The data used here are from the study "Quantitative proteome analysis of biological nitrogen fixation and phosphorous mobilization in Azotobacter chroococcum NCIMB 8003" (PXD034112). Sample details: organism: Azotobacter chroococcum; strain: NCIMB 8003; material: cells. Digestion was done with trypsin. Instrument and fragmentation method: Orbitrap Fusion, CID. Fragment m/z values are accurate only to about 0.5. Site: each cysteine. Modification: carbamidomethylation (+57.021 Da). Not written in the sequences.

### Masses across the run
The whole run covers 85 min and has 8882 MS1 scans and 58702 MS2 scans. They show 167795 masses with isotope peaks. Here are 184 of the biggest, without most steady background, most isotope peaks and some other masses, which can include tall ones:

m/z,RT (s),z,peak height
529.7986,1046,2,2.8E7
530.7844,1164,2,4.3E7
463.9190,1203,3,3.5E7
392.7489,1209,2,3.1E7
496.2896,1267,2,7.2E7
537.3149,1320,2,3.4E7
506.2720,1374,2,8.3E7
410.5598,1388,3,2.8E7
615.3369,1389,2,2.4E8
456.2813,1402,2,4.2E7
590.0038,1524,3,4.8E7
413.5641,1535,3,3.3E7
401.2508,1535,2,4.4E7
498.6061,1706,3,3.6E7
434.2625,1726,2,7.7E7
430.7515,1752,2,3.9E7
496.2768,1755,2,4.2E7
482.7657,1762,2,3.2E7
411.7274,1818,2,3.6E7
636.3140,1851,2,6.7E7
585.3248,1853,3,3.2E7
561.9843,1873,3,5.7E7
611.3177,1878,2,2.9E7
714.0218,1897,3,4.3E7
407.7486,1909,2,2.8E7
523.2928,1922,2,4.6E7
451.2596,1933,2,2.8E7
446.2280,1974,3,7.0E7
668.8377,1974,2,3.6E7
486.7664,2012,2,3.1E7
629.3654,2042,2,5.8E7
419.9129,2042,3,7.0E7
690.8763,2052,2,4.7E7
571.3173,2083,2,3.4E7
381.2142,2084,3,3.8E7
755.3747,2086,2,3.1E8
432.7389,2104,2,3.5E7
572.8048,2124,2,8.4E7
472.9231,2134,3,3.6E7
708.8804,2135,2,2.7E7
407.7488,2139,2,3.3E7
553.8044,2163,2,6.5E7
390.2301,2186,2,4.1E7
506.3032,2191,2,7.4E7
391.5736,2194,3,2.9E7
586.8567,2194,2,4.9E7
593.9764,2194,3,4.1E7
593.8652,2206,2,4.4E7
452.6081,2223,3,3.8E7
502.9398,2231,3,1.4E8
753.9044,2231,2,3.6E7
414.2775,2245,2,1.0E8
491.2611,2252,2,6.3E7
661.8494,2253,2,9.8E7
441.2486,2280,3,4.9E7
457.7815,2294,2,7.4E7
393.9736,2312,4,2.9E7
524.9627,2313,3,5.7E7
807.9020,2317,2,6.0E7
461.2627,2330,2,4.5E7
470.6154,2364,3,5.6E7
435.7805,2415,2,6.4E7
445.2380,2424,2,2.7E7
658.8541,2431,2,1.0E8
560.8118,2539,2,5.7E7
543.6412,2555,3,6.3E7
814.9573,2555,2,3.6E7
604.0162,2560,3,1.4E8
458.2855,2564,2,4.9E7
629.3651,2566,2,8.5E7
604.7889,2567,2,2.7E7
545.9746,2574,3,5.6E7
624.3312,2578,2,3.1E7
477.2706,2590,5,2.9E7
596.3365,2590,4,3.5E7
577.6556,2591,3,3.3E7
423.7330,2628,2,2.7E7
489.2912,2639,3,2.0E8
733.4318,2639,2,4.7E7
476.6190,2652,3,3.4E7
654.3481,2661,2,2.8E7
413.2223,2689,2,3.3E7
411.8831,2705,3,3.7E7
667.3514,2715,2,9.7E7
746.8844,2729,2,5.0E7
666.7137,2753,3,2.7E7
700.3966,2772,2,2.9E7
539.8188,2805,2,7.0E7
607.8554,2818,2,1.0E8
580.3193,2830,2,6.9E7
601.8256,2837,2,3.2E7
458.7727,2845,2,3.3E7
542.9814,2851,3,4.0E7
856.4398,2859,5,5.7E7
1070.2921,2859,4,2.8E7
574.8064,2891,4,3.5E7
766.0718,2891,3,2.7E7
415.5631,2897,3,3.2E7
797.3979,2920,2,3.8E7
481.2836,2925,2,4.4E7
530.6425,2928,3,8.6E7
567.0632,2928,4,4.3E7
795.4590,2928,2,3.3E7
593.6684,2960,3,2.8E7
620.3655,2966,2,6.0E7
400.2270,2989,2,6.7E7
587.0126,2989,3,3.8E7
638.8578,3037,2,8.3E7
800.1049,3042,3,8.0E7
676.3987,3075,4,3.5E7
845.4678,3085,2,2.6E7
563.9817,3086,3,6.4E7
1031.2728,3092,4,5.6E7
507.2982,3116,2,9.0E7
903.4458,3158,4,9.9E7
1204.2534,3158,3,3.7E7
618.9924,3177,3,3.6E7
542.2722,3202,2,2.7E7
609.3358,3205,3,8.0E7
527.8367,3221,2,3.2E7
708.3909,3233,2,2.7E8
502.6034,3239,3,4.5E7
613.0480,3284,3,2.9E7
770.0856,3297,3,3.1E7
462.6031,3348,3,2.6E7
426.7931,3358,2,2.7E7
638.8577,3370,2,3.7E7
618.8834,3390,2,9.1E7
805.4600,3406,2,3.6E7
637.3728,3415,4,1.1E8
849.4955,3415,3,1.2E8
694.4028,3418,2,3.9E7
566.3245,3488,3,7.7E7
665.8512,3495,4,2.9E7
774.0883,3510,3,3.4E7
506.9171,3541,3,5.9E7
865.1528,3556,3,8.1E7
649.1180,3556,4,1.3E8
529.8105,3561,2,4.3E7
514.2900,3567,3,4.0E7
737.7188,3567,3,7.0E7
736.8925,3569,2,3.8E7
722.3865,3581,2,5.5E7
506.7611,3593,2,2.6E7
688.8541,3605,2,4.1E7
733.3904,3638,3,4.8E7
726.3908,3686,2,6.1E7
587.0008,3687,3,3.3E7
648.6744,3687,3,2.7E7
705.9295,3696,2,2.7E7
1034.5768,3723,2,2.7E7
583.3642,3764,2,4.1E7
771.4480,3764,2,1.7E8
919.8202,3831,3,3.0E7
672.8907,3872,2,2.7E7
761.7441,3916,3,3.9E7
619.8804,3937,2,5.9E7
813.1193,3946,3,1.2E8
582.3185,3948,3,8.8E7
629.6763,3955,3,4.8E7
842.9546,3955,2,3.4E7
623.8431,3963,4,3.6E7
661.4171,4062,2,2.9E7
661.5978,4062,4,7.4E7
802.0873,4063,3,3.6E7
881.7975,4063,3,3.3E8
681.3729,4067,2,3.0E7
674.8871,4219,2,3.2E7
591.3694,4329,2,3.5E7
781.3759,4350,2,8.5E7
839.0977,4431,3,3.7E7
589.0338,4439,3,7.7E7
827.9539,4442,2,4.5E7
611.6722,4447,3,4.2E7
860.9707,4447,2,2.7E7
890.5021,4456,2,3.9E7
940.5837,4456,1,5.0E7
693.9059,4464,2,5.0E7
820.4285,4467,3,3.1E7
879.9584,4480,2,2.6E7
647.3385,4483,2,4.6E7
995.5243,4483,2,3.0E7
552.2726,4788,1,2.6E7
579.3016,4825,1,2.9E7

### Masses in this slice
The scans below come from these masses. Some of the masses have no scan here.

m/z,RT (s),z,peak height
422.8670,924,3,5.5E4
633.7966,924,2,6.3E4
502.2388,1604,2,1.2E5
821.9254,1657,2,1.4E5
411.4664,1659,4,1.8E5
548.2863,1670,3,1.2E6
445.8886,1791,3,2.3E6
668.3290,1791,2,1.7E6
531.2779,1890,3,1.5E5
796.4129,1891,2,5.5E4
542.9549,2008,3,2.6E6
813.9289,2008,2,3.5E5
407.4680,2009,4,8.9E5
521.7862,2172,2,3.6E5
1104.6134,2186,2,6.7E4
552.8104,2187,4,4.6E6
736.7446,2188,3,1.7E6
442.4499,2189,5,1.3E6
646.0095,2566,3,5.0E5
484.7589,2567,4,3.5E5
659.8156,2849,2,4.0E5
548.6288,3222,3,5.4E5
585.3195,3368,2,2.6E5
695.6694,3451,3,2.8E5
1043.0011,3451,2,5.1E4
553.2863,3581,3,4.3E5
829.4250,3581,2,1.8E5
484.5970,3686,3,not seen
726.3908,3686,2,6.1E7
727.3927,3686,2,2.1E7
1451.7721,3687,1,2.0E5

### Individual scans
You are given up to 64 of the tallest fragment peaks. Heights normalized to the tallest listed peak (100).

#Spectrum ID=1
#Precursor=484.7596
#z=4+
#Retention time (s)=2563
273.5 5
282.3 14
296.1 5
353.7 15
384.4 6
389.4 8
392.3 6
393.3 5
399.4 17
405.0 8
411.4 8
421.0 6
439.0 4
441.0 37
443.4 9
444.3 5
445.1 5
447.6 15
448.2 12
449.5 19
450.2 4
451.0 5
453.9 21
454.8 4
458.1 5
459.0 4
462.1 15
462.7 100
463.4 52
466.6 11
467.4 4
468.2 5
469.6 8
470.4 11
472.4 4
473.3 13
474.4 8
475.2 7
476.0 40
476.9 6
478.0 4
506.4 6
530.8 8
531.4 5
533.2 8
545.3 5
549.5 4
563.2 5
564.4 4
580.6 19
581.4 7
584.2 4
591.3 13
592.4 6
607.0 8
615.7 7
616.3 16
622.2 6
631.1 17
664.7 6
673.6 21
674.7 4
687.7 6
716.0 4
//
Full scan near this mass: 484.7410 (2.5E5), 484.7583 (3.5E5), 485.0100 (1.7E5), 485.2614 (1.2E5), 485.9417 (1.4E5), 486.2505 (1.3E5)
Sequence: GEHPGIDAVRVELGNTGSK
Confidence: high
Ion assignments: y6^2 = 282.3 | b7^2 = 353.7 | b8^2 = 389.4 | y4 = 392.3 | y13^3 = 449.5 | y10^2 = 530.8 | y6 = 563.2 | y11^2 = 580.6 | b6 = 591.3 | b6 M+1 = 592.4 | y12^2 = 616.3 | b12^2 = 631.1 | y13^2 = 673.6

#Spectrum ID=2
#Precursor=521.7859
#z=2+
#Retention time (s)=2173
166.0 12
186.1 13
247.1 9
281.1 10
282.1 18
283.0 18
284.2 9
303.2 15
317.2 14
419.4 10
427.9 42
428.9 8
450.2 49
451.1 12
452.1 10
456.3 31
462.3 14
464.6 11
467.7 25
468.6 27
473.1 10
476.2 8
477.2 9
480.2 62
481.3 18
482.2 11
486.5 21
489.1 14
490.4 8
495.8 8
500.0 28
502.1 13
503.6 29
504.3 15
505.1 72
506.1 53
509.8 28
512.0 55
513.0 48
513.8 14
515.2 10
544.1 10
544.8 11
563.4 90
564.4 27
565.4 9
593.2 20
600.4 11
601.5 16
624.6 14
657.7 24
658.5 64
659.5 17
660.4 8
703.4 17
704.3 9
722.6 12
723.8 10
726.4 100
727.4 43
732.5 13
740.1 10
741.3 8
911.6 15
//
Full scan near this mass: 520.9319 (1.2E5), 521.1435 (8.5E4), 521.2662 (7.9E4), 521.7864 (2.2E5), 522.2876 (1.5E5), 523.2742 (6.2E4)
Sequence: MGKYIFGAR
Confidence: high
Ion assignments: y3 = 303.2 | b3 = 317.2 | y7^2 = 427.9 | y4 = 450.2 | y4 M+1 = 451.1 | y8^2 = 456.3 | b4-18 = 462.3 | b4 = 480.2 | b4 M+1 = 481.3 | y5 = 563.4 | y5 M+1 = 564.4 | b5 = 593.2 | y6 = 726.4 | y6 M+1 = 727.4 | y8 = 911.6

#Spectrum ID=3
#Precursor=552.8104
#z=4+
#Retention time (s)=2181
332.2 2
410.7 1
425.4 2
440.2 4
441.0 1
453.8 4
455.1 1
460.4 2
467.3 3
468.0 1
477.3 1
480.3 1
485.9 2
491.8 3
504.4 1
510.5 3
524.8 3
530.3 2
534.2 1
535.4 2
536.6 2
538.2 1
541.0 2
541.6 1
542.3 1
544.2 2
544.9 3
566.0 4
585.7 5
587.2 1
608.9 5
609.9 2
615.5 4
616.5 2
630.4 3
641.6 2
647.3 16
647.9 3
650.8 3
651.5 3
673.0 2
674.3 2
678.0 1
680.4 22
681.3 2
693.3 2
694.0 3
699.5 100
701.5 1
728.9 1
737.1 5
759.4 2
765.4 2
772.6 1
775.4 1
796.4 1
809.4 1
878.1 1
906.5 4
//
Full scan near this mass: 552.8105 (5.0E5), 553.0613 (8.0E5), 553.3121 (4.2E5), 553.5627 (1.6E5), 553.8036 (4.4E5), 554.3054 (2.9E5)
Sequence: IGVNAPKEVAVHREEIYQR
Confidence: high
Ion assignments: y8^2 = 566.0 | y9^2 = 615.5 | y16^3 = 647.3 | y10^2 = 650.8 | b7 = 680.4 | b7 M+1 = 681.3 | y18^3 = 699.5

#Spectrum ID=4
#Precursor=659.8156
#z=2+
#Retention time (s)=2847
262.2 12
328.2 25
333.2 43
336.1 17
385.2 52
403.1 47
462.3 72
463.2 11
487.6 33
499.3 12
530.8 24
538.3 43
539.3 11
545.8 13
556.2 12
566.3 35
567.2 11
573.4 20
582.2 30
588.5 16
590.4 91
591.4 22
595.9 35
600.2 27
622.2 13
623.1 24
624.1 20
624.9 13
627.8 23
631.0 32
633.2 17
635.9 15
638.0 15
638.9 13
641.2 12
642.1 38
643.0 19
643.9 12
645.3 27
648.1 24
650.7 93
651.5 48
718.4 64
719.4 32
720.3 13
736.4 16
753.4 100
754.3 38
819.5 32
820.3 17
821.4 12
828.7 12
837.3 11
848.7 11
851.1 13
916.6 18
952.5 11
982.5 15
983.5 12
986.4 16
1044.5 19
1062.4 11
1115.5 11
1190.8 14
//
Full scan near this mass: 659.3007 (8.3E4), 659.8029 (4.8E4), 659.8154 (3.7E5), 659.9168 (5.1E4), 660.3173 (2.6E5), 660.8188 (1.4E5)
Sequence: [Gln->pyro-Glu]-QFSGYYKEASR
Confidence: high
Ion assignments: y2 = 262.2 | b3-18 = 328.2 | y3 = 333.2 | b4-18 = 385.2 | b4 = 403.1 | y4 = 462.3 | y4 M+1 = 463.2 | y8^2 = 487.6 | y9^2 = 530.8 | b5 = 566.3 | b5 M+1 = 567.2 | y5 = 590.4 | y5 M+1 = 591.4 | prec-18^2 = 650.7 | y6-17 = 736.4 | y6 = 753.4 | y6 M+1 = 754.3 | y7 = 916.6 | b8 = 986.4

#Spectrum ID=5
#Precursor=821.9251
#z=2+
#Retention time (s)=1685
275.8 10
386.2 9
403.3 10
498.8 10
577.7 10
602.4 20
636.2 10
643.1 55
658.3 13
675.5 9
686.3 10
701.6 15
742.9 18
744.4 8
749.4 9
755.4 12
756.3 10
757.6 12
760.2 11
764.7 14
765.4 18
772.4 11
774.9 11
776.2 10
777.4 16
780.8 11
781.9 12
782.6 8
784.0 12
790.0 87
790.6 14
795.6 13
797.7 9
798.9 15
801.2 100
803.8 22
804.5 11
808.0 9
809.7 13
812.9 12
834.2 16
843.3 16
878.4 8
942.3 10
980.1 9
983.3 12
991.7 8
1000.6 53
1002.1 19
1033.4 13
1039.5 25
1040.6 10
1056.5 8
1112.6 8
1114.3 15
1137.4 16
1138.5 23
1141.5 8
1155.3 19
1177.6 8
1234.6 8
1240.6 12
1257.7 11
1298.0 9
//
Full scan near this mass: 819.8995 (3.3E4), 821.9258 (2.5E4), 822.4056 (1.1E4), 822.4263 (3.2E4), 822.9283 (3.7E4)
Sequence: GTSLM[Oxidation]HPSDVAKVER
Confidence: high
Ion assignments: y3-17 = 386.2 | y3 = 403.3 | y5 = 602.4 | y11^2 or b6 = 643.1 | y6 = 701.6 | y13^2 = 742.9 | prec-18^2 = 812.9 | b9 = 942.3 | y9 = 1000.6 | b11 = 1112.6 | y10 = 1137.4 | b12 = 1240.6

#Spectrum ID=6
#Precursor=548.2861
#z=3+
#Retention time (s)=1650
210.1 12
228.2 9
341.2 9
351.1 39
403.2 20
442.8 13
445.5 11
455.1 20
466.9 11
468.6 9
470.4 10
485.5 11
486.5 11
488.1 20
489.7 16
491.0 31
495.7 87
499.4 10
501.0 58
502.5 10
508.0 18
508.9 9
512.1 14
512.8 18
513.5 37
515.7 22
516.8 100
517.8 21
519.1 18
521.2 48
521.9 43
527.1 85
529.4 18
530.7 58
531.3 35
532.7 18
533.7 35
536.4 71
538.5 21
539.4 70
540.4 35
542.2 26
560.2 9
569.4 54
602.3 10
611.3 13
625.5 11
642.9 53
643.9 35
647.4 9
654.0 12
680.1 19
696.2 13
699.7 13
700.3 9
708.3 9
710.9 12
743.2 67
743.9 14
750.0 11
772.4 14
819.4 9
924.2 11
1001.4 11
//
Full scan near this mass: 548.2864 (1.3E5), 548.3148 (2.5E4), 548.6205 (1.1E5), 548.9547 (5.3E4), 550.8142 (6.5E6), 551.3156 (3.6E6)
Same neutral mass as scan 5, in a different charge state. The peaks in common include that scan's y3, y5 and y13^2.
Sequence: GTSLM[Oxidation]HPSDVAKVER
Confidence: high
Ion assignments: b3-18 = 228.2 | b4-18 = 341.2 | y3 = 403.2 | y12^3 = 466.9 | b5-18 = 488.1 | y13^3 = 495.7 | y9^2 = 501.0 | b10^2 = 521.2 | y4 = 531.3 | y10^2 = 569.4 | y5 = 602.3 | y11^2 = 642.9 | y12^2 = 699.7 | y13^2 = 743.2

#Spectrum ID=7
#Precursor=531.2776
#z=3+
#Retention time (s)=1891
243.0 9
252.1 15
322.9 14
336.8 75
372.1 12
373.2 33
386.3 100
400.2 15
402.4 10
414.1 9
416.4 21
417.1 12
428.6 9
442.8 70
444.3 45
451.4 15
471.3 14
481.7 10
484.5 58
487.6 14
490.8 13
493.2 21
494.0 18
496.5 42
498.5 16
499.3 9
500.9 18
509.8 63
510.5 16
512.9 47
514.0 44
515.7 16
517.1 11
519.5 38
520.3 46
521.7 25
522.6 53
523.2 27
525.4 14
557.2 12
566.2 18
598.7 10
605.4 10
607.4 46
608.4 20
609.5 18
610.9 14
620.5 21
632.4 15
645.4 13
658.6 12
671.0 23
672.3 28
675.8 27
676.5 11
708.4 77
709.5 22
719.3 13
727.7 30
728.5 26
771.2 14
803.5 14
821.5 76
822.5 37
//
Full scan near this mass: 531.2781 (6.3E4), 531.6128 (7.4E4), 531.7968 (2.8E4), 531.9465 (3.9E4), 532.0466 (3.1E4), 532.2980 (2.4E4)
Sequence: HNGPEHVLTYAPTR
Confidence: high
Ion assignments: b6^2 = 336.8 | y3 = 373.2 | b7^2 = 386.3 | b8^2 = 442.8 | y4 = 444.3 | b9-18^2 = 484.5 | y5 = 607.4 | y5 M+1 = 608.4 | y12^2 = 671.0 | b6 = 672.3 | y6 = 708.4 | y7 = 821.5 | y7 M+1 = 822.5

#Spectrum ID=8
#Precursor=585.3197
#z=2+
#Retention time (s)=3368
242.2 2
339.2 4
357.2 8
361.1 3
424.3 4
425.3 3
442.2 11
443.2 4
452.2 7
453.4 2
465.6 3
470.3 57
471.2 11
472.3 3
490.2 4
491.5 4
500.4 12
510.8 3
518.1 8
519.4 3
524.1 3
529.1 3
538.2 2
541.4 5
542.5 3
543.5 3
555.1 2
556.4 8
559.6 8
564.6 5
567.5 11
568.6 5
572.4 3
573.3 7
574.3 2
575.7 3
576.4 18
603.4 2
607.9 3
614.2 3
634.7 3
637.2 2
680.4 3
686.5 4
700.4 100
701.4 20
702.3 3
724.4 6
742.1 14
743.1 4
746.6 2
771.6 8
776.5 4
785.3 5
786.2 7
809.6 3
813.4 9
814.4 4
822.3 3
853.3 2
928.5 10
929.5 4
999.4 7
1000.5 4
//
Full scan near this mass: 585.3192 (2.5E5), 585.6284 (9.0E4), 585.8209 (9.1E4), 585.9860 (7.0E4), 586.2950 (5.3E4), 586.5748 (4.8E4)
Sequence: GLADLPIEEGR
Confidence: high
Ion assignments: b3 = 242.2 | b4-18 = 339.2 | b4 = 357.2 | a5 = 442.2 | b5-18 = 452.2 | b5 = 470.3 | b5 M+1 = 471.2 | y4 = 490.2 | y9^2 = 500.4 | b6 = 567.5 | b6 M+1 = 568.6 | prec-18^2 = 576.4 | y5 = 603.4 | b7 = 680.4 | y6 = 700.4 | y6 M+1 = 701.4 | b8 = 809.6 | y7 = 813.4 | y7 M+1 = 814.4 | y8 = 928.5 | y8 M+1 = 929.5 | y9 = 999.4 | y9 M+1 = 1000.5

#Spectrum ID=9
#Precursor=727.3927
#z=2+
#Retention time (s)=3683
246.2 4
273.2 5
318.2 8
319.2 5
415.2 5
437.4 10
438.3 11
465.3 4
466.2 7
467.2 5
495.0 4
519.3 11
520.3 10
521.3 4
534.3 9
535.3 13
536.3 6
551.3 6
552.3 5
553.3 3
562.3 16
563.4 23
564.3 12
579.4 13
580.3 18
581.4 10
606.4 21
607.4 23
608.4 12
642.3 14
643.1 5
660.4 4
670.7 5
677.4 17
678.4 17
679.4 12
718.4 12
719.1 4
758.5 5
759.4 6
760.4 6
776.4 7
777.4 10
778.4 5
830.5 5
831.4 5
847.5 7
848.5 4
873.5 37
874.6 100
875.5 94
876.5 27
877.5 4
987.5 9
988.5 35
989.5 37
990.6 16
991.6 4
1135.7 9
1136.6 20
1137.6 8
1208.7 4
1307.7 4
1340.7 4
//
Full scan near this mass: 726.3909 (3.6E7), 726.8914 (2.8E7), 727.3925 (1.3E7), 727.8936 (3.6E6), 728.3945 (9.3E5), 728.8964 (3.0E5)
Sequence: IGFFN[Deamidated]PVASGSEVK picked at isotope +1
Confidence: fairly high
Competing matches: IGFFNPVASGSEVK picked at isotope +2 (very low)
Ion assignments for the leading candidate: y2 = 246.2 | b3 = 318.2 | y9^2 or a4 = 437.4 | b4 = 465.3 | y10^2 = 495.0 | y5 = 519.3 | b5-18 = 562.3 | b5-17 = 563.4 | b5 = 580.3 | y6 = 606.4 | b6 or y7 = 677.4 | b8-17 = 830.5 | b8 = 847.5 | b8 M+1 = 848.5 | y9 = 873.5 | y10 = 988.5 | y11 = 1135.7

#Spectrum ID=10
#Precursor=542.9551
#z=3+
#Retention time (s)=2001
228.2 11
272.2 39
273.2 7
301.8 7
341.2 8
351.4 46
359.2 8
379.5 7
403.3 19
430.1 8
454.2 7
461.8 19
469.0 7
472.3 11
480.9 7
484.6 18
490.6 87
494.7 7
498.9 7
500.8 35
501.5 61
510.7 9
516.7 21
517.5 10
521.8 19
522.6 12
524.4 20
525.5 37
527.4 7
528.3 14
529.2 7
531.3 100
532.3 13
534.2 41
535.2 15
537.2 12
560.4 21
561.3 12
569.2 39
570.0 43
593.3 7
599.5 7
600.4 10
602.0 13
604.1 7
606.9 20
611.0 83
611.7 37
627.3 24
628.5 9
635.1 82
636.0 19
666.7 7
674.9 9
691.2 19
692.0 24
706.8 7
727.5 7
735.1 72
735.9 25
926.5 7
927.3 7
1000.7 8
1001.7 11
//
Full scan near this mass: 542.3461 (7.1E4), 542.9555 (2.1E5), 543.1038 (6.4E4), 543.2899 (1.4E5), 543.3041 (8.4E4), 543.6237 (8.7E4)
Relative to scan 5, this peptide measures about 15.99 Da lighter. Shared peaks include that scan's y3 and y9. Moved by the same mass, divided by the ion's charge: that scan's b9 to 926.5, y13^2 to 735.1.
Sequence: GTSLMHPSDVAKVER
Confidence: high
Ion assignments: b3-18 = 228.2 | b4-18 = 341.2 | y6^2 = 351.4 | b4 = 359.2 | y3 = 403.3 | b5-18 = 472.3 | y13^3 = 490.6 | y9^2 = 500.8 | y14^3 = 524.4 | y4 = 531.3 | y4 M+1 = 532.3 | prec-18^3 = 537.2 | y10^2 = 569.2 | b6 = 627.3 | y11^2 = 635.1 | y12^2 = 691.2 | y13^2 = 735.1 | b9 = 926.5 | y9 = 1000.7

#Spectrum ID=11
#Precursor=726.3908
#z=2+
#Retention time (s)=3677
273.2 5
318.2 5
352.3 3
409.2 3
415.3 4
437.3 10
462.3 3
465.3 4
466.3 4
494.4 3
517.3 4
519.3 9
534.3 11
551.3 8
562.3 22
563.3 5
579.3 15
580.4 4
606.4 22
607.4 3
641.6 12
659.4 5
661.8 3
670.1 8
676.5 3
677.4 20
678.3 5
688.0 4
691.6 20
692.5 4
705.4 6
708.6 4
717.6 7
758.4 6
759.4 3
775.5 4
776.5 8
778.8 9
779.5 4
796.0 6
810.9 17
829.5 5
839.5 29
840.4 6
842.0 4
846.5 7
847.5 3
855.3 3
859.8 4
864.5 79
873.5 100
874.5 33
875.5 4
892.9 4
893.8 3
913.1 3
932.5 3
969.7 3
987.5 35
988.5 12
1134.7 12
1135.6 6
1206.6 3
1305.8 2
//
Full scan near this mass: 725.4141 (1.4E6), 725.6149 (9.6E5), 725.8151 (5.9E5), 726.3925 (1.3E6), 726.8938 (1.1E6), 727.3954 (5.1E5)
Sequence: IGFFNPVASGSEVK
Confidence: high
Ion assignments: b3 = 318.2 | a4 or y9^2 = 437.3 | y4 = 462.3 | b4 = 465.3 | y10^2 = 494.4 | y5 = 519.3 | a5 = 551.3 | b5-17 = 562.3 | b5-17 M+1 = 563.3 | b5 = 579.3 | b5 M+1 = 580.4 | y6 = 606.4 | y6 M+1 = 607.4 | y12^2 = 641.6 | b6 = 676.5 | y7 = 677.4 | y7 M+1 = 678.3 | prec-18^2 = 717.6 | b7 = 775.5 | y8 = 776.5 | b8-17 = 829.5 | b8 = 846.5 | b8 M+1 = 847.5 | y9 = 873.5 | y9 M+1 = 874.5 | y10 = 987.5 | y10 M+1 = 988.5 | y11 = 1134.7 | y11 M+1 = 1135.6 | b12 = 1206.6 | b13 = 1305.8

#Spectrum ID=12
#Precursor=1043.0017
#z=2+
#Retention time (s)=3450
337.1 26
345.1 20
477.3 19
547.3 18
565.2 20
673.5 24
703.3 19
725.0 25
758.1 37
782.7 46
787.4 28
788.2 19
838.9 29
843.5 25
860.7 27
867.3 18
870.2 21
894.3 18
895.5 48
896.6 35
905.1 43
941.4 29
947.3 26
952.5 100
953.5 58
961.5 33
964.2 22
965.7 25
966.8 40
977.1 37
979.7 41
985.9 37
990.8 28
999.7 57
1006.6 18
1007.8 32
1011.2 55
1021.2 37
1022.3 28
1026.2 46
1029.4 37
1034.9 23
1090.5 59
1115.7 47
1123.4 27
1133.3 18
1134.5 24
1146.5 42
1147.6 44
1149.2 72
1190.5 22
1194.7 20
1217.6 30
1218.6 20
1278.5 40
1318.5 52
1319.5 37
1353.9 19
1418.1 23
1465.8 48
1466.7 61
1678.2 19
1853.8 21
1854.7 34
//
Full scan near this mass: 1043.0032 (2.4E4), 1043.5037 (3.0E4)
Sequence: YLDEVFTAGHGSLYANDGR
Confidence: high
Ion assignments: b16^2 = 870.2 | y8 = 895.5 | y8 M+1 = 896.6 | y17^2 = 905.1 | y9 = 952.5 | y9 M+1 = 953.5 | y18^2 = 961.5 | prec-17^2 = 1034.9 | b10 = 1133.3 | y11 = 1146.5 | b11 = 1190.5 | y12 = 1217.6 | y12 M+1 = 1218.6 | y13 = 1318.5 | y13 M+1 = 1319.5 | y14 = 1465.8 | b17 = 1853.8

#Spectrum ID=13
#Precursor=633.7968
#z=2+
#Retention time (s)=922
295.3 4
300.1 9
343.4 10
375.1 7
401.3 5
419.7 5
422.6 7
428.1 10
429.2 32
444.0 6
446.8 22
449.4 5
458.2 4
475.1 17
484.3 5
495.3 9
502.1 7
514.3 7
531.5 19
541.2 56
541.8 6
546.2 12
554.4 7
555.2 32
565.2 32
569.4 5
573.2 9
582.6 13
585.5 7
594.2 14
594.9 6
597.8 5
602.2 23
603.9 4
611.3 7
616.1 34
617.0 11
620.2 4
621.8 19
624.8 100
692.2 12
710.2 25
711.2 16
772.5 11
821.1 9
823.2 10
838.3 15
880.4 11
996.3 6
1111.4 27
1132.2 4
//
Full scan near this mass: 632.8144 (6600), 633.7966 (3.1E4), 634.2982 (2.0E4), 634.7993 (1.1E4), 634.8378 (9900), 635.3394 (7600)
Sequence: ADIEKSGASHDH
Confidence: high
Ion assignments: b3 = 300.1 | a4 = 401.3 | y8^2 = 419.7 | b4 = 429.2 | y9-18^2 = 475.1 | y9^2 = 484.3 | y4 = 495.3 | y10^2 = 541.2 | prec-18^2 = 624.8 | y7-18 = 692.2 | y7 = 710.2 | b8 = 772.5 | y8 = 838.3 | b10 = 996.3 | b11 = 1111.4

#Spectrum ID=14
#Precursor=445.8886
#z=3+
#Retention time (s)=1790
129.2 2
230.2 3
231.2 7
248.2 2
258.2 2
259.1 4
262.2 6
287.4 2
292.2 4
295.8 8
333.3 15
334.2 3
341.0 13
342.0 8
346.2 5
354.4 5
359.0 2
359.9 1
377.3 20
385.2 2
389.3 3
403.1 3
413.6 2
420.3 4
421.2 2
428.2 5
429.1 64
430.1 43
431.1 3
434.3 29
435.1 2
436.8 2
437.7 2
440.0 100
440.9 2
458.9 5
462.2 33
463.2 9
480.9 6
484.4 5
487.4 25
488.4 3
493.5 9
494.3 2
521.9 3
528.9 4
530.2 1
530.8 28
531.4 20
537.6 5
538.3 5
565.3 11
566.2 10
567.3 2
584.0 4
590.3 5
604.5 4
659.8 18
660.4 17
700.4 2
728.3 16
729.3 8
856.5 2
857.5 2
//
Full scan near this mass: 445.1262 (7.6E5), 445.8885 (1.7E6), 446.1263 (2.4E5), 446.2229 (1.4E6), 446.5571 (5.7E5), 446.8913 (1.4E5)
Relative to scan 4, this peptide measures about 17.03 Da heavier. The peaks in common include scan 4's y2, y3, y4, y5, y8^2 and y9^2. Shifted by that mass: scan 4's b4 to 420.3.
Sequence: QFSGYYKEASR
Confidence: high
Ion assignments: b2-18 = 258.2 | b2-17 = 259.1 | y2 = 262.2 | b5^2 = 292.2 | y5^2 = 295.8 | y3 = 333.3 | b3-17 = 346.2 | y6^2 = 377.3 | b4 = 420.3 | b7-18^2 or b7-17^2 = 429.1 | prec-18^3 = 440.0 | y7^2 = 458.9 | y4 = 462.2 | y4 M+1 = 463.2 | y8^2 = 487.4 | b8-18^2 = 493.5 | y9^2 = 530.8 | b5-18 = 565.3 | y5 = 590.3 | y10^2 = 604.5 | b6-18 = 728.3

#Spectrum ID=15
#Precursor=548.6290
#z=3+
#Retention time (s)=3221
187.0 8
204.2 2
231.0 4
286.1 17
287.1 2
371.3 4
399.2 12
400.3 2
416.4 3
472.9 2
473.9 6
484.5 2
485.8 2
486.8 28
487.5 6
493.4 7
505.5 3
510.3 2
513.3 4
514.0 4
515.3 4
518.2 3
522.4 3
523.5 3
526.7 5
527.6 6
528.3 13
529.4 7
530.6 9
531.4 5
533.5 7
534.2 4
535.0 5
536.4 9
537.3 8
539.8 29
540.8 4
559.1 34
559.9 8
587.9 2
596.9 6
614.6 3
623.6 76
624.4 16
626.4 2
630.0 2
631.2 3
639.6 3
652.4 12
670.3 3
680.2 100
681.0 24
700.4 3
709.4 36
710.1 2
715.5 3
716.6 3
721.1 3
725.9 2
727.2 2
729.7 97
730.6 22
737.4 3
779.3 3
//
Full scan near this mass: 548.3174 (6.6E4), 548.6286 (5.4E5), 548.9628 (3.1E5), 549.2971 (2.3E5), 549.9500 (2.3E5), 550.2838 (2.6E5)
Sequence: GEVIEGLDEAAKLDGK
Confidence: high
Ion assignments: b2 = 187.0 | y2 = 204.2 | b3 = 286.1 | b4 = 399.2 | b4 M+1 = 400.3 | y14^3 = 486.8 | b5-18 = 510.3 | b5 = 528.3 | y10^2 = 530.6 | y11^2 = 559.1 | y12^2 = 623.6 | y13^2 = 680.2 | y14^2 = 729.7

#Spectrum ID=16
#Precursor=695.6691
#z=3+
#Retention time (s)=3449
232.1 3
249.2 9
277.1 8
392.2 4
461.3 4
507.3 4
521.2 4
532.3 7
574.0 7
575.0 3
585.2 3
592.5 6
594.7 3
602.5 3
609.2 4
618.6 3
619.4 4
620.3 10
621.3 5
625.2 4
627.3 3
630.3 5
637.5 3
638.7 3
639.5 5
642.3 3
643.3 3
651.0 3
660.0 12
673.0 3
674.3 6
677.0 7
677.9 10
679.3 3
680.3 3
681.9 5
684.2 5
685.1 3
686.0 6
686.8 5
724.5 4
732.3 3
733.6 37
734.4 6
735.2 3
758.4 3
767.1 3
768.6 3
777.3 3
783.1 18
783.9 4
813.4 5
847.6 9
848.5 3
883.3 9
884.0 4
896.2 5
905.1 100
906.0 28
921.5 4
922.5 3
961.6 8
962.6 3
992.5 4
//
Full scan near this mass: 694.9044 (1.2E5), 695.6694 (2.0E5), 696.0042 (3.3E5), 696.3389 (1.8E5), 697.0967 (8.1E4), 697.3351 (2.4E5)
Sequence: YLDEVFTAGHGSLYANDGR
Confidence: high
Ion assignments: y2 = 232.1 | a2 = 249.2 | b2 = 277.1 | b3 = 392.2 | y4 = 461.3 | b4 = 521.2 | y5 = 532.3 | b5 = 620.3 | b5 M+1 = 621.3 | y13^2 = 660.0 | y14^2 = 733.6 | y15^2 = 783.1 | y16^2 = 847.6 | y17^2 = 905.1 | y18^2 = 961.6

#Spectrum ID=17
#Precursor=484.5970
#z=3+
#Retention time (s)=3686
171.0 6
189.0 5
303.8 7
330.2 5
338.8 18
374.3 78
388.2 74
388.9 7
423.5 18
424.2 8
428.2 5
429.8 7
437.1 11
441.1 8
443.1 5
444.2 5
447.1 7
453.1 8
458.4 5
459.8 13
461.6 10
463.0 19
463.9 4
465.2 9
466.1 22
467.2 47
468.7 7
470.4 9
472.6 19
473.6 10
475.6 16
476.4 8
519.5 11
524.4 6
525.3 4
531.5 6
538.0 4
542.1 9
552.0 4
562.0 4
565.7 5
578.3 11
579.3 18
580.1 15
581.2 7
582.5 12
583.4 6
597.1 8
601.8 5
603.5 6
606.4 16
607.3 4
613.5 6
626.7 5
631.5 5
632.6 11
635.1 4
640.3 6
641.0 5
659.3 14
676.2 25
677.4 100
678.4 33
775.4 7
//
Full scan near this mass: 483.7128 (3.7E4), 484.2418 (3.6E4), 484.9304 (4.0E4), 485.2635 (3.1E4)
The same neutral mass as scan 11, at another charge and at about the same time. The peaks in common include that scan's b4, b5, b6, b7, y5, y6 and y7.
Sequence: IGFFNPVASGSEVK
Confidence: high
Ion assignments: b2 = 171.0 | b7^2 = 388.2 | b4 = 465.2 | b9^2 = 467.2 | y5 = 519.5 | b5 = 579.3 | y6 = 606.4 | y6 M+1 = 607.3 | b6-17 or y7-18 = 659.3 | b6 = 676.2 | y7 = 677.4 | y7 M+1 = 678.4 | b7 = 775.4

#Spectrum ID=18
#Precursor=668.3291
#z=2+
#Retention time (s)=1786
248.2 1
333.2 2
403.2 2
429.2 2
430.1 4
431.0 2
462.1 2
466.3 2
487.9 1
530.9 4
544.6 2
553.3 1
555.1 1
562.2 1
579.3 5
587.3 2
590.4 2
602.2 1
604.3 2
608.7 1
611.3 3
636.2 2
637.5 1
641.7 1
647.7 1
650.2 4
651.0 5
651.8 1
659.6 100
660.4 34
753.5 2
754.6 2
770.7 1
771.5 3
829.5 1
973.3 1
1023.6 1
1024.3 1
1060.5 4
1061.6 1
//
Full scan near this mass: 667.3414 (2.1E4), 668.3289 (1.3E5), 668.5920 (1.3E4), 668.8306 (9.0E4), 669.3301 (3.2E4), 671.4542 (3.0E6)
Same neutral mass as scan 14, at another charge and at about the same time. Shared peaks include scan 14's y3, y4, y5, y9^2 and y10^2.
Sequence: QFSGYYKEASR
Confidence: high
Ion assignments: y3 = 333.2 | y4 = 462.1 | y9^2 = 530.9 | y5 = 590.4 | y10^2 = 604.3 | prec-18^2 = 659.6 | y9 = 1060.5 | y9 M+1 = 1061.6

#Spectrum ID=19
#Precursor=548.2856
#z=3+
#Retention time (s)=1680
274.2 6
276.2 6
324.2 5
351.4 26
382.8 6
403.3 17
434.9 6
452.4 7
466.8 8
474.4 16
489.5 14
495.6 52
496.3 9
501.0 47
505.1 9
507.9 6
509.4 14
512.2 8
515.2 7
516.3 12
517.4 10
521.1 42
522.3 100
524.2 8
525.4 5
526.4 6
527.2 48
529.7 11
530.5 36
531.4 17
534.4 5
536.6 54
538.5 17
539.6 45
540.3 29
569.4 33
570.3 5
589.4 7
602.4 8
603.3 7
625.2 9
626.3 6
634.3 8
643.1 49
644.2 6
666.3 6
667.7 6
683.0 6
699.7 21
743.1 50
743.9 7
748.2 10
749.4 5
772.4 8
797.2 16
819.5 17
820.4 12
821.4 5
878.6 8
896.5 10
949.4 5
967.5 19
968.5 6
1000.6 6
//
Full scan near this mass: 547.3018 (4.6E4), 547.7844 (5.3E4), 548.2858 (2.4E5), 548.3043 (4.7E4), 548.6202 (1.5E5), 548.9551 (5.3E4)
Same neutral mass as scan 5, at another charge and at about the same time. The peaks in common include that scan's y3, y5, y9 and y13^2.
Sequence: GTSLM[Oxidation]HPSDVAKVER
Confidence: high
Ion assignments: y6^2 = 351.4 | y3 = 403.3 | y8^2 = 452.4 | y13^3 = 495.6 | y9^2 = 501.0 | b10^2 = 521.1 | y14^3 = 529.7 | y10^2 = 569.4 | y5 = 602.4 | y11^2 = 643.1 | y12^2 = 699.7 | y13^2 = 743.1 | y9 = 1000.6

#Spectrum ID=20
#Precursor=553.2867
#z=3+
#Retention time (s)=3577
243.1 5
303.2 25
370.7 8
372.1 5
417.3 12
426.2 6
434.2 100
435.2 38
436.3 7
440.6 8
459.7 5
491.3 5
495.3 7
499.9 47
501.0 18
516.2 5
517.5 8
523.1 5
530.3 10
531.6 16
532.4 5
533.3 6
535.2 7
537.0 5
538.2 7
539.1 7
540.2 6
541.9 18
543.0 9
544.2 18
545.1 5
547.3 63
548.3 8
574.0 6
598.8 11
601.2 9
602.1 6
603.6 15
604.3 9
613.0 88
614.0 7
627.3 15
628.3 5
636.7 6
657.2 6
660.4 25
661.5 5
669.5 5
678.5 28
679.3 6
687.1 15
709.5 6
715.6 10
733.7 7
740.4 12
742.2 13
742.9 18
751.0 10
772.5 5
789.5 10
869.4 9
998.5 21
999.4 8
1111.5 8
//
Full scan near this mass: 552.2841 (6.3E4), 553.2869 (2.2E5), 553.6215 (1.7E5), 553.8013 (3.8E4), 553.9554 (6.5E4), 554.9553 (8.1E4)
Sequence: THSTAELEELLMQR
Confidence: high
Ion assignments: y2 = 303.2 | b7^2 = 370.7 | y3-17 = 417.3 | b8-18^2 = 426.2 | y3 = 434.2 | y7^2 = 459.7 | b9^2 = 499.9 | y8^2 = 516.2 | y4-17 = 530.3 | y4 = 547.3 | y4 M+1 = 548.3 | b11^2 = 613.0 | b6 = 627.3 | b6 M+1 = 628.3 | y5 = 660.4 | y5 M+1 = 661.5 | b12^2 = 678.5 | b7 = 740.4 | b13^2 = 742.2 | y6 = 789.5 | b8 = 869.4 | b9 = 998.5 | b9 M+1 = 999.4 | b10 = 1111.5

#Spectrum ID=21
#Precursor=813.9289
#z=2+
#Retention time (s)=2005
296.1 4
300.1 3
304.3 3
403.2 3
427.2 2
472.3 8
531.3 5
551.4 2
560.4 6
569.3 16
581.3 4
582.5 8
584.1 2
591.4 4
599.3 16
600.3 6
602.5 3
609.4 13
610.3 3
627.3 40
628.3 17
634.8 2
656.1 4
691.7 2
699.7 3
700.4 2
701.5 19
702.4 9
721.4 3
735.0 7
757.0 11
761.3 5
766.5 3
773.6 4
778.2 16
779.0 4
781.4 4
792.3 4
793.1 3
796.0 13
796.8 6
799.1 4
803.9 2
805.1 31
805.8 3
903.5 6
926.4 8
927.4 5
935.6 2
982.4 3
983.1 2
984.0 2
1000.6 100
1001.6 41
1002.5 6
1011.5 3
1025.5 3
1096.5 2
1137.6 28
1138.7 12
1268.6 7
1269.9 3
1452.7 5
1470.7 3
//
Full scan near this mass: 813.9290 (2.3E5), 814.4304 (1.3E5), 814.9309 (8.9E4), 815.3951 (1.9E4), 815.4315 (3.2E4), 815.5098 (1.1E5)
The same neutral mass as scan 10, in a different charge state and at about the same time. Recurring here: scan 10's b6, b9, y3, y4, y9, y10^2 and y13^2.
Sequence: GTSLMHPSDVAKVER
Confidence: high
Ion assignments: y2 = 304.3 | y3 = 403.2 | b5-18 = 472.3 | y4 = 531.3 | y10^2 = 569.3 | a6 = 599.3 | y5 = 602.5 | b6-18 = 609.4 | b6 = 627.3 | b6 M+1 = 628.3 | y6 = 701.5 | y6 M+1 = 702.4 | y13^2 = 735.0 | prec-18^2 = 805.1 | y8 = 903.5 | b9 = 926.4 | b9 M+1 = 927.4 | y9 = 1000.6 | y9 M+1 = 1001.6 | b10 = 1025.5 | b11 = 1096.5 | y10 = 1137.6 | y10 M+1 = 1138.7 | y11 = 1268.6 | b14 = 1452.7

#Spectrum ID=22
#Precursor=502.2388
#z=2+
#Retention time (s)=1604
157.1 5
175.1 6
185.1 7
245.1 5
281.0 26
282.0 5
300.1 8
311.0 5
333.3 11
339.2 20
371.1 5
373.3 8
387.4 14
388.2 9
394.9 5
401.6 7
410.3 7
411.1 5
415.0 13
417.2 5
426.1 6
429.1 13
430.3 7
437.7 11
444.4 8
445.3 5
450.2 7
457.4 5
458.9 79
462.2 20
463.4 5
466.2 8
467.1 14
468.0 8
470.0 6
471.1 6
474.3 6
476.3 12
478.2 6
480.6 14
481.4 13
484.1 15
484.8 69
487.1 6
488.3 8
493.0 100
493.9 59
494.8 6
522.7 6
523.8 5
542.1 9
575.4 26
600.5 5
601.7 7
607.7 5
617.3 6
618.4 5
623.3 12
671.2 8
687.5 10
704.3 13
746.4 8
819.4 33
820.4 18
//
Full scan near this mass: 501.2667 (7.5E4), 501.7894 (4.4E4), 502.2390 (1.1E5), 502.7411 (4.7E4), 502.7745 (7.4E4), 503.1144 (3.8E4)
Sequence: SPDELEADK
Confidence: high
Ion assignments: a2 = 157.1 | b2 = 185.1 | y2-17 = 245.1 | b3 = 300.1 | y3 = 333.3 | b4 = 429.1 | y8^2 = 458.9 | y4 = 462.2 | prec-18^2 = 493.0 | b5 = 542.1 | y5 = 575.4 | b6 = 671.2 | y6 = 704.3 | y7 = 819.4 | y7 M+1 = 820.4

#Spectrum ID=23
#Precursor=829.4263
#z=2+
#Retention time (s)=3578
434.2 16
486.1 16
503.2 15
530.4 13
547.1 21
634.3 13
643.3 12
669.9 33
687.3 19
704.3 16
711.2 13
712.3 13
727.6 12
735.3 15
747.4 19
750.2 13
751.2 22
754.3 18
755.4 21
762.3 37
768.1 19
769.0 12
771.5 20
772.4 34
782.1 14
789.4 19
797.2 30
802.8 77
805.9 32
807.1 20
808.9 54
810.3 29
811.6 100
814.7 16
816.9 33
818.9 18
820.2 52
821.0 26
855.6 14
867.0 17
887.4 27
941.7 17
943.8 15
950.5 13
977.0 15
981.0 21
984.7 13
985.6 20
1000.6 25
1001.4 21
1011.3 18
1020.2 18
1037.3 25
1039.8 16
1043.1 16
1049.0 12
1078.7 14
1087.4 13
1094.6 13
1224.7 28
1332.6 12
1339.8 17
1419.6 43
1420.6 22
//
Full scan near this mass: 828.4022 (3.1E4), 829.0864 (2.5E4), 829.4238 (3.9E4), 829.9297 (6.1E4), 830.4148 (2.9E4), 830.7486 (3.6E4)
Same neutral mass as scan 20, at another charge and at about the same time. The peaks in common include scan 20's y3, y4 and y6.
Sequence: THSTAELEELLMQR
Confidence: fairly high
Ion assignments: y3 = 434.2 | y4 = 547.1 | y5-17 = 643.3 | y6 = 789.4 | prec-18^2 = 820.2 | b11 = 1224.7 | y11 = 1332.6 | y12 = 1419.6 | y12 M+1 = 1420.6

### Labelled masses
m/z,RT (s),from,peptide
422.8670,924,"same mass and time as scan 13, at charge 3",ADIEKSGASHDH
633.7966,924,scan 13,ADIEKSGASHDH
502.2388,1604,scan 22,SPDELEADK
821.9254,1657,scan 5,GTSLM[Oxidation]HPSDVAKVER
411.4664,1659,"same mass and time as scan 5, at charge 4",GTSLM[Oxidation]HPSDVAKVER
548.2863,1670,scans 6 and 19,GTSLM[Oxidation]HPSDVAKVER
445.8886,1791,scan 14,QFSGYYKEASR
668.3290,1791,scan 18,QFSGYYKEASR
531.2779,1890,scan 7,HNGPEHVLTYAPTR
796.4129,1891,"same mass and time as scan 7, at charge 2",HNGPEHVLTYAPTR
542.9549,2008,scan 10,GTSLMHPSDVAKVER
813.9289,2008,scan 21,GTSLMHPSDVAKVER
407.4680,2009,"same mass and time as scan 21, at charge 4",GTSLMHPSDVAKVER
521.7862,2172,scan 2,MGKYIFGAR
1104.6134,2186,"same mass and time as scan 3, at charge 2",IGVNAPKEVAVHREEIYQR
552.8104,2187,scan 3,IGVNAPKEVAVHREEIYQR
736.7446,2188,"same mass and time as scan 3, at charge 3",IGVNAPKEVAVHREEIYQR
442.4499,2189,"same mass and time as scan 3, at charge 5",IGVNAPKEVAVHREEIYQR
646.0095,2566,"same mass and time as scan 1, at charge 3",GEHPGIDAVRVELGNTGSK
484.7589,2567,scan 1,GEHPGIDAVRVELGNTGSK
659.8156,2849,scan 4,[Gln->pyro-Glu]-QFSGYYKEASR
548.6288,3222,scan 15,GEVIEGLDEAAKLDGK
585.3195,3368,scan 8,GLADLPIEEGR
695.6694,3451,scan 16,YLDEVFTAGHGSLYANDGR
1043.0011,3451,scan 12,YLDEVFTAGHGSLYANDGR
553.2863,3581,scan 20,THSTAELEELLMQR
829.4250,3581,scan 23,THSTAELEELLMQR
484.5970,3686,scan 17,IGFFNPVASGSEVK
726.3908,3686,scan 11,IGFFNPVASGSEVK
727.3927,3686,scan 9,IGFFN[Deamidated]PVASGSEVK picked at isotope +1
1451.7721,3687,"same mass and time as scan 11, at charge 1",IGFFNPVASGSEVK